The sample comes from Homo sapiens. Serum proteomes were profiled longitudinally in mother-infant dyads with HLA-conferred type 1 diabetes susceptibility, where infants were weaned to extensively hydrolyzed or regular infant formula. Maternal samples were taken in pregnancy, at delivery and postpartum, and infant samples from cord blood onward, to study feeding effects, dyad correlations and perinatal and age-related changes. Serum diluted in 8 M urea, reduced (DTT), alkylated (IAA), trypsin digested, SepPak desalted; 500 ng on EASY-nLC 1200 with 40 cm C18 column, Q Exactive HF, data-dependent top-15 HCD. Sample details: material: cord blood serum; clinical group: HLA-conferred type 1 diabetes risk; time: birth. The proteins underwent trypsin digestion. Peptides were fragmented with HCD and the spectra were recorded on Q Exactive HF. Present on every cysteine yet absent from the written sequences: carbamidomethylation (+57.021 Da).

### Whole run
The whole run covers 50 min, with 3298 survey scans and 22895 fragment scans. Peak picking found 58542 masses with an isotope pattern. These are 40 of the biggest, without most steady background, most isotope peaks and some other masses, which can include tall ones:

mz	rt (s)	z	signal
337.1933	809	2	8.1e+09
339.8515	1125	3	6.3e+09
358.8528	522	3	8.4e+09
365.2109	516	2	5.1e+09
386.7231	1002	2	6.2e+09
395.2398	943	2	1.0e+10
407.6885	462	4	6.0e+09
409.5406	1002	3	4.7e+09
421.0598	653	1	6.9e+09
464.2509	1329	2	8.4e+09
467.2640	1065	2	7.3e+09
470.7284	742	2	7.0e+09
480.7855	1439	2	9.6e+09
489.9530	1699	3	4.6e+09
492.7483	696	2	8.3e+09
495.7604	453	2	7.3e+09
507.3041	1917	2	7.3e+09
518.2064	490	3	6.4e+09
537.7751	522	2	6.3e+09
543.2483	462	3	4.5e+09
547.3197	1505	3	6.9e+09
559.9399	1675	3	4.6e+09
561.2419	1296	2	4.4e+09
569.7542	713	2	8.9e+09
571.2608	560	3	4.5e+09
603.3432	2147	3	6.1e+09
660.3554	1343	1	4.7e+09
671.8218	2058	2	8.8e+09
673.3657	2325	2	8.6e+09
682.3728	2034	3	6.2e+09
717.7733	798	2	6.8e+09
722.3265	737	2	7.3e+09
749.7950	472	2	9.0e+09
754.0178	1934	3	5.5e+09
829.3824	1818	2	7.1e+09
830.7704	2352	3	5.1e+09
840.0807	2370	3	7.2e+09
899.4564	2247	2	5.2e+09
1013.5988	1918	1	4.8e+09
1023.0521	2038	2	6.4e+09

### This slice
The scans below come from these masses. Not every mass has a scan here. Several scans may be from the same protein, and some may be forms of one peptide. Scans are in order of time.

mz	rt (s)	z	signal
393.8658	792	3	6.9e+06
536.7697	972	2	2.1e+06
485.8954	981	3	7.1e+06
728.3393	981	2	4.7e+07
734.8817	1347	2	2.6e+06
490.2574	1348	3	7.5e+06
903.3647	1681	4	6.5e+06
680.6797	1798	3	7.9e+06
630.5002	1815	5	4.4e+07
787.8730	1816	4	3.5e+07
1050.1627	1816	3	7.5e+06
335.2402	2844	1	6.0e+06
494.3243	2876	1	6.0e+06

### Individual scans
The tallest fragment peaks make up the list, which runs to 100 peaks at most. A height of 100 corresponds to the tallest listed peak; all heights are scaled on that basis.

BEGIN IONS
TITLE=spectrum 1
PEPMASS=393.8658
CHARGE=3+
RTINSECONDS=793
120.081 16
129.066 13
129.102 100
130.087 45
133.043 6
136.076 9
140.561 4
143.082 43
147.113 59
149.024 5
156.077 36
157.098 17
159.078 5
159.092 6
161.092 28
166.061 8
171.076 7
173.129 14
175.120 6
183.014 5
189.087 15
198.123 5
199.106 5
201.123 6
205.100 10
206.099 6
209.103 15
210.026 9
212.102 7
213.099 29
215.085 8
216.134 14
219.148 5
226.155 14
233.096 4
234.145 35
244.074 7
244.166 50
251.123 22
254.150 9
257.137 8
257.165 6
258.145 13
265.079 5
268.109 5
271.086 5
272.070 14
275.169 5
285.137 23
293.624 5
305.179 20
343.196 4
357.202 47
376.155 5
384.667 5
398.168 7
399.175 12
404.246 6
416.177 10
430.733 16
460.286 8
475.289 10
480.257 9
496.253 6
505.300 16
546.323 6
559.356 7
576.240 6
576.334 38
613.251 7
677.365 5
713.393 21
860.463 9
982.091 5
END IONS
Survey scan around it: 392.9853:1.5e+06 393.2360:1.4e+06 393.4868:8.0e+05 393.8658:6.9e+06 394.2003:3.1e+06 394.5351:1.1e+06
Best hit: STMFHATVASK
Reliability: confident, 99%
Peak assignments:
* 120.081 = imm F
* 129.102 = y1-18
* 130.087 = y1-17
* 147.113 = y1
* 161.092 = a2
* 171.076 = b2-18
* 189.087 = b2
* 216.134 = y2-18
* 234.145 = y2
* 258.145 = VAS internal
* 293.624 = b5-18^2+
* 305.179 = y3
* 343.196 = ATVA internal
* 357.202 = y7^2+
* 404.246 = y4
* 416.177 = MFH internal
* 430.733 = y8^2+
* 496.253 = y9^2+
* 505.300 = y5
* 576.334 = y6
* 713.393 = y7
* 860.463 = y8

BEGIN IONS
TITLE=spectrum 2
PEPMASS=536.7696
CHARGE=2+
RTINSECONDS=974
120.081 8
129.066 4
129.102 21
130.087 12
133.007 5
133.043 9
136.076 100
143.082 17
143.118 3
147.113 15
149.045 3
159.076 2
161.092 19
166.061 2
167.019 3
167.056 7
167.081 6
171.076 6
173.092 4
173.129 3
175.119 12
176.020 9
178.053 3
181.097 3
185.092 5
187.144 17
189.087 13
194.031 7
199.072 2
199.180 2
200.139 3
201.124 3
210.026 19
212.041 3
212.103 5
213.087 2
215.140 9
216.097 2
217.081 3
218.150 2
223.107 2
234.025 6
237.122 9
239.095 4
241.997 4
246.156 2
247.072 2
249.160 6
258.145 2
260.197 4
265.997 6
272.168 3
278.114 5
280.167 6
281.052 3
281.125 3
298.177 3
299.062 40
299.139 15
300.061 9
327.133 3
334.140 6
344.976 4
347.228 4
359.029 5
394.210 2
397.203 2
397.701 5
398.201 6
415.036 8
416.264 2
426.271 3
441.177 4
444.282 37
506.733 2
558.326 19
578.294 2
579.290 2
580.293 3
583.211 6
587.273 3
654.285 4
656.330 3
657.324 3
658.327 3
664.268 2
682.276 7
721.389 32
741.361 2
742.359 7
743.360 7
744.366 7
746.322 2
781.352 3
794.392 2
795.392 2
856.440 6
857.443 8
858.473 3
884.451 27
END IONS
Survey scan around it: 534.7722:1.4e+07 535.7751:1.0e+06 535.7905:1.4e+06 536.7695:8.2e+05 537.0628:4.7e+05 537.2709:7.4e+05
Best hit: STYYNPSLK
Reliability: confident, 99%
Peak assignments:
* 129.102 = y1-18
* 130.087 = y1-17
* 136.076 = imm Y
* 147.113 = y1
* 161.092 = a2
* 171.076 = b2-18
* 189.087 = b2
* 260.197 = y2
* 280.167 = PSL-18 internal
* 298.177 = PSL internal
* 334.140 = b3-18
* 347.228 = y3
* 426.271 = y4-18
* 441.177 = YYN internal
* 444.282 = y4
* 558.326 = y5
* 721.389 = y6
* 884.451 = y7

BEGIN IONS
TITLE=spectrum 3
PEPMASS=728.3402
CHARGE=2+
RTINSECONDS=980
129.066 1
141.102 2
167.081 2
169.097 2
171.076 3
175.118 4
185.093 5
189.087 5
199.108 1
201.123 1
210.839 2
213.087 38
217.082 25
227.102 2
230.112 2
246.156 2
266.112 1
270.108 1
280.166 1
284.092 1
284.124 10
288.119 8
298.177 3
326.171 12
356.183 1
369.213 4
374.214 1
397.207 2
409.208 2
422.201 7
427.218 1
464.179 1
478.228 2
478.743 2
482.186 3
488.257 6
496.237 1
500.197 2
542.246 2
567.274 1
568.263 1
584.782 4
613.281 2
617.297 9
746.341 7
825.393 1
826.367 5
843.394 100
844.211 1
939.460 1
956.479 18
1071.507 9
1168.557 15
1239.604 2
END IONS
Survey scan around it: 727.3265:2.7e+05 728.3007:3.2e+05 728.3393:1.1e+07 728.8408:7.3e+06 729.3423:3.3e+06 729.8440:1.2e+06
Best hit: TDAPDLPEENQAR
Reliability: confident, 99%
Peak assignments:
* 141.102 = AP-28 internal
* 169.097 = AP internal
* 175.118 = y1
* 185.093 = PD-28 internal
* 189.087 = a2
* 199.108 = PE-28 internal
* 213.087 = PD internal
* 217.082 = b2
* 227.102 = PE internal
* 246.156 = y2
* 270.108 = b3-18
* 284.124 = DAP internal
* 288.119 = b3
* 326.171 = PDL internal
* 374.214 = y3
* 397.207 = APDL internal
* 422.201 = y7^2+
* 478.743 = y8^2+
* 482.186 = b5-18
* 488.257 = y4
* 500.197 = b5
* 584.782 = y10^2+
* 613.281 = b6
* 617.297 = y5
* 746.341 = y6
* 826.367 = y7-17
* 843.394 = y7
* 939.460 = y8-17
* 956.479 = y8
* 1071.507 = y9
* 1168.557 = y10
* 1239.604 = y11

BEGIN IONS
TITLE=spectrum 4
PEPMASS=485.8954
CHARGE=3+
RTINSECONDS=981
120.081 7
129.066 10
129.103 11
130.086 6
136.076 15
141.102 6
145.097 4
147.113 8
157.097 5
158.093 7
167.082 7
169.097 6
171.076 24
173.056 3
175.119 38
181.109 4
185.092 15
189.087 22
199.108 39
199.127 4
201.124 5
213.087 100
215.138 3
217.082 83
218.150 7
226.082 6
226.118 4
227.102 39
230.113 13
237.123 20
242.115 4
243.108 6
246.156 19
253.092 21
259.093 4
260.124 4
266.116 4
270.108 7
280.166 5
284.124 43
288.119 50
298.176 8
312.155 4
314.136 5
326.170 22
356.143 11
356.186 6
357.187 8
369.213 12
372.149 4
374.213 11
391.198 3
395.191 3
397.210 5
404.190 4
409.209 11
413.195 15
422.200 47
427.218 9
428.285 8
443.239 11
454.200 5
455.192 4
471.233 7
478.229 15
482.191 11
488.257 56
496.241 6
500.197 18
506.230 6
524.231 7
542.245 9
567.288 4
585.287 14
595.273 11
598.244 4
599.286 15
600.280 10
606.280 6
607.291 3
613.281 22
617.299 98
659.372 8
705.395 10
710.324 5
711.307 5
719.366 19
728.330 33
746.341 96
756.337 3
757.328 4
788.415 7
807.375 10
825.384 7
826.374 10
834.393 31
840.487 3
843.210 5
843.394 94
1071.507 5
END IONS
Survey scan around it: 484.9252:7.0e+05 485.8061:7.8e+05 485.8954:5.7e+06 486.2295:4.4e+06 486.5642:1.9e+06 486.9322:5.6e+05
The same neutral mass as scan 3, at another charge and at about the same time. Shared peaks include that scan's y2, y3, y4, y5, y6, y7, y7^2+ and y9.
Best hit: TDAPDLPEENQAR
Reliability: confident, 99%
Peak assignments:
* 141.102 = AP-28 internal
* 158.093 = y1-17
* 169.097 = AP internal
* 175.119 = y1
* 185.092 = PD-28 internal
* 189.087 = a2
* 199.108 = PE-28 internal
* 213.087 = PD internal
* 217.082 = b2
* 227.102 = PE internal
* 243.108 = NQ internal
* 246.156 = y2
* 259.093 = EE internal
* 260.124 = a3
* 270.108 = b3-18
* 284.124 = DAP internal
* 288.119 = b3
* 326.170 = PDL internal
* 356.143 = PEE internal
* 357.187 = y3-17
* 372.149 = ENQ internal
* 374.213 = y3
* 397.210 = APDL internal
* 413.195 = y7-18^2+
* 422.200 = y7^2+
* 471.233 = y4-17
* 482.191 = b5-18
* 488.257 = y4
* 500.197 = b5
* 585.287 = a6
* 595.273 = b6-18
* 598.244 = PEENQ internal
* 599.286 = y5-18
* 613.281 = b6
* 617.299 = y5
* 728.330 = y6-18
* 746.341 = y6
* 825.384 = y7-18
* 826.374 = y7-17
* 843.394 = y7
* 1071.507 = y9

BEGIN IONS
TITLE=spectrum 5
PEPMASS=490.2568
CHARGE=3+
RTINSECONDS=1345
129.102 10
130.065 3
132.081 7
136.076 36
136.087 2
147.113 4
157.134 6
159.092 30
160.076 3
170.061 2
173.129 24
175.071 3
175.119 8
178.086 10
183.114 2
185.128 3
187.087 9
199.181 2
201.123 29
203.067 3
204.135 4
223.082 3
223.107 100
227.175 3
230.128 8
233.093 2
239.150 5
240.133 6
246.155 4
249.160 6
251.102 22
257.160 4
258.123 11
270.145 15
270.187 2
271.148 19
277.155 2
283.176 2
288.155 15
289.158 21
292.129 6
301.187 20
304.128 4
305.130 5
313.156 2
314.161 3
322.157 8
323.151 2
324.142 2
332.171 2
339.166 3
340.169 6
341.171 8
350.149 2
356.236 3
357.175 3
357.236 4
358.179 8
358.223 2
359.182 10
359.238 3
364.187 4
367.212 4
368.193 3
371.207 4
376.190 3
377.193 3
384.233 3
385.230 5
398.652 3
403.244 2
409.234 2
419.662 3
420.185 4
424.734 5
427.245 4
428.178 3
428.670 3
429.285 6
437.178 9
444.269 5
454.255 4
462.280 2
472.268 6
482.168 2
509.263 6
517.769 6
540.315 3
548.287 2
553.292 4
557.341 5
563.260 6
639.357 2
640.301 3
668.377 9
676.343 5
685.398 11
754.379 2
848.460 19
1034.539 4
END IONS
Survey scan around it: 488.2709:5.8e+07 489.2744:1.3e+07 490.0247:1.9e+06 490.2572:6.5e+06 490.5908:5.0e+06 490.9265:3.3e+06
Best hit: SYLAWYQQKPGK
Reliability: confident, 99%
Peak assignments:
* 129.102 = y1-18
* 136.076 = imm Y
* 147.113 = y1
* 157.134 = LA-28 internal
* 159.092 = imm W
* 185.128 = LA internal
* 204.135 = y2
* 223.107 = a2
* 230.128 = AW-28 internal
* 233.093 = b2-18
* 249.160 = YL-28 internal
* 251.102 = b2
* 257.160 = QK internal
* 258.123 = AW internal
* 277.155 = YL internal
* 283.176 = y3-18
* 292.129 = YQ internal
* 301.187 = y3
* 322.157 = WY-28 internal
* 350.149 = WY internal
* 364.187 = b3
* 371.207 = LAW internal
* 420.185 = YQQ internal
* 424.734 = y7^2+
* 429.285 = y4
* 509.263 = y8-17^2+
* 517.769 = y8^2+
* 540.315 = y5-17
* 553.292 = y9^2+
* 557.341 = y5
* 668.377 = y6-17
* 685.398 = y6
* 848.460 = y7
* 1034.539 = y8

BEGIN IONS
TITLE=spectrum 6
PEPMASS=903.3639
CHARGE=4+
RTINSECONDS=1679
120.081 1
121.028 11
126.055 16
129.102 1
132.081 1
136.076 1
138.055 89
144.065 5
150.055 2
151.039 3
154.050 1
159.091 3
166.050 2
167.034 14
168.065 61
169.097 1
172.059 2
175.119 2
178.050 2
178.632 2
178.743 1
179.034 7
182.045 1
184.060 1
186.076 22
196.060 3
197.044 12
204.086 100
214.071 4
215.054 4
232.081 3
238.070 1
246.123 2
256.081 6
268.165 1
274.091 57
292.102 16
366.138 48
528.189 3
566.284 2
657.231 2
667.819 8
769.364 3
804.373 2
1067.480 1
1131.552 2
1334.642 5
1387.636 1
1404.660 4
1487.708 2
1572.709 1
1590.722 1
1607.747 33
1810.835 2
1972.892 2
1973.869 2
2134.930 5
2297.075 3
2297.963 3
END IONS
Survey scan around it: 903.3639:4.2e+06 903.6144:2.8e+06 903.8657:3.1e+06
Best hit: no reliable match

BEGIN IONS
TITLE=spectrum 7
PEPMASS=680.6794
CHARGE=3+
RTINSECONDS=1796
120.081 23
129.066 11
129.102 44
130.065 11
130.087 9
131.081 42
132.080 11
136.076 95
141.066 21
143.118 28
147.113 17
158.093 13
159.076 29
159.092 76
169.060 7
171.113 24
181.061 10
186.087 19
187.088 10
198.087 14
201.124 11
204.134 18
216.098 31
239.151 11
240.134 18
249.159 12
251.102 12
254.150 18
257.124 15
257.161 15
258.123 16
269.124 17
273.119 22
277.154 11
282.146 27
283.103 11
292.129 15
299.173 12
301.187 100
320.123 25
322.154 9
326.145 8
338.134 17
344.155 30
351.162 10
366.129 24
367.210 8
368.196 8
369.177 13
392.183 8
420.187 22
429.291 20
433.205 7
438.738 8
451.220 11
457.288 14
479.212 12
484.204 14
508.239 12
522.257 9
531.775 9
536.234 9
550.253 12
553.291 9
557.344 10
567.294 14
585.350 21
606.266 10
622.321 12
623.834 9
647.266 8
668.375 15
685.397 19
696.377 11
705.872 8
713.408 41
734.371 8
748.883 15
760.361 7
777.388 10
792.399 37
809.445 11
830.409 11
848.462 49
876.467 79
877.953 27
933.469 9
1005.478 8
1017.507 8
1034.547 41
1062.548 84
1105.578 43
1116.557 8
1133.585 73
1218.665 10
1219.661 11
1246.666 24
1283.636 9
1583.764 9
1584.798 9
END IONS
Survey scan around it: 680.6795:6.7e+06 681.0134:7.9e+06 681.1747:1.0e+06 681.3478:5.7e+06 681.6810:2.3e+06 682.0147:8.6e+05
Best hit: none found

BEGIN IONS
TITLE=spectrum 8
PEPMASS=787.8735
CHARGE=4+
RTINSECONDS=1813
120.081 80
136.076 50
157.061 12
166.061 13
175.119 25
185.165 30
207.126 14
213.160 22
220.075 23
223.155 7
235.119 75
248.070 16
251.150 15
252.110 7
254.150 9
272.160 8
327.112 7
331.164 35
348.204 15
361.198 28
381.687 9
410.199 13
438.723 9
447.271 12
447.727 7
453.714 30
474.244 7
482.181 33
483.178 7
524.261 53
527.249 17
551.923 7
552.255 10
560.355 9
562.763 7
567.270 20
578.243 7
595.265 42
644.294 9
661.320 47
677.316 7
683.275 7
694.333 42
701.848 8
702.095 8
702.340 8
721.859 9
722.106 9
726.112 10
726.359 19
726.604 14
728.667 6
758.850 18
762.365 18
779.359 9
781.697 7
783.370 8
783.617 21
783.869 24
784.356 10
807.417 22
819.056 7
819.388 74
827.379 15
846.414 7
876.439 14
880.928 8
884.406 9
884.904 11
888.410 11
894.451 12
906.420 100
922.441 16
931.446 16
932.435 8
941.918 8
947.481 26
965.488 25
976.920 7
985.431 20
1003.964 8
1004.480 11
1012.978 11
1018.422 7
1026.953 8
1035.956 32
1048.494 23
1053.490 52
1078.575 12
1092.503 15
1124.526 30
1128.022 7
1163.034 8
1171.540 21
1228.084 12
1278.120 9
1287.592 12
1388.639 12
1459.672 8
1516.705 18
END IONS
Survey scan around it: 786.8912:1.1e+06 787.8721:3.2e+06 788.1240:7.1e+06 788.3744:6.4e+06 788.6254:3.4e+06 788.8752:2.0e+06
Best hit: CSPHLVLSALTSDNHGATYAFSGTHYWR
Reliability: confident, 99%
Peak assignments:
* 120.081 = imm F
* 136.076 = imm Y
* 175.119 = y1
* 185.165 = LV-28 internal
* 213.160 = LV internal
* 220.075 = a2
* 223.155 = HL-28 internal
* 235.119 = PH internal
* 248.070 = b2
* 251.150 = HL internal
* 252.110 = NH internal
* 254.150 = LSA-18 internal
* 272.160 = LSA internal
* 327.112 = b3-18
* 331.164 = y4^2+
* 348.204 = PHL internal
* 361.198 = y2
* 381.687 = y5^2+
* 410.199 = y6^2+
* 438.723 = b8-18^2+
* 447.271 = PHLV internal
* 447.727 = b8^2+
* 453.714 = y7^2+
* 474.244 = b9-18^2+
* 482.181 = b4
* 524.261 = y3
* 527.249 = y8^2+
* 551.923 = y14^3+
* 552.255 = y14^3+ isotope
* 560.355 = PHLVL internal
* 562.763 = y9^2+
* 567.270 = a5
* 595.265 = b5
* 644.294 = y10^2+
* 661.320 = y4
* 694.333 = b6
* 701.848 = y25^4+
* 702.095 = y25^4+ isotope
* 702.340 = y25^4+ 2nd isotope
* 728.667 = y19^3+
* 758.850 = y13^2+
* 762.365 = y5
* 783.370 = precursor-18^4+
* 783.617 = precursor-17^4+
* 783.869 = precursor-17^4+ isotope
* 807.417 = b7
* 819.056 = y22^3+
* 819.388 = y6
* 827.379 = y14^2+
* 876.439 = b8-18
* 880.928 = b17^2+
* 884.406 = y15^2+
* 884.904 = y15^2+ isotope
* 888.410 = y7-18
* 894.451 = b8
* 906.420 = y7
* 922.441 = b18-18^2+
* 931.446 = b18^2+
* 941.918 = y16^2+
* 947.481 = b9-18
* 965.488 = b9
* 976.920 = y17-17^2+
* 985.431 = y17^2+
* 1003.964 = b19-18^2+
* 1012.978 = b19^2+
* 1026.953 = y18-18^2+
* 1035.956 = y18^2+
* 1048.494 = b20^2+
* 1053.490 = y8
* 1078.575 = b10
* 1092.503 = y19^2+
* 1124.526 = y9
* 1128.022 = y20^2+
* 1171.540 = y21^2+
* 1228.084 = y22^2+
* 1287.592 = y10
* 1388.639 = y11
* 1459.672 = y12
* 1516.705 = y13

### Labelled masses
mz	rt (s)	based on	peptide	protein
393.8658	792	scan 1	STMFHATVASK	MNDA
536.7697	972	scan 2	STYYNPSLK	IGHV4-38-2 (or a close relative)
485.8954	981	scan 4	TDAPDLPEENQAR	C5
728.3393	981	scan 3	TDAPDLPEENQAR	C5
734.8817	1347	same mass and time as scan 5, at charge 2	SYLAWYQQKPGK	IGKV1-8 (or a close relative)
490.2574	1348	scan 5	SYLAWYQQKPGK	IGKV1-8 (or a close relative)
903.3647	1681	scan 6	unknown	-
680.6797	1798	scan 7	unknown	-
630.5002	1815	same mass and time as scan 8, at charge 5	CSPHLVLSALTSDNHGATYAFSGTHYWR	HPX
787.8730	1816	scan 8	CSPHLVLSALTSDNHGATYAFSGTHYWR	HPX
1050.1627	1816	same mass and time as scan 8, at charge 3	CSPHLVLSALTSDNHGATYAFSGTHYWR	HPX
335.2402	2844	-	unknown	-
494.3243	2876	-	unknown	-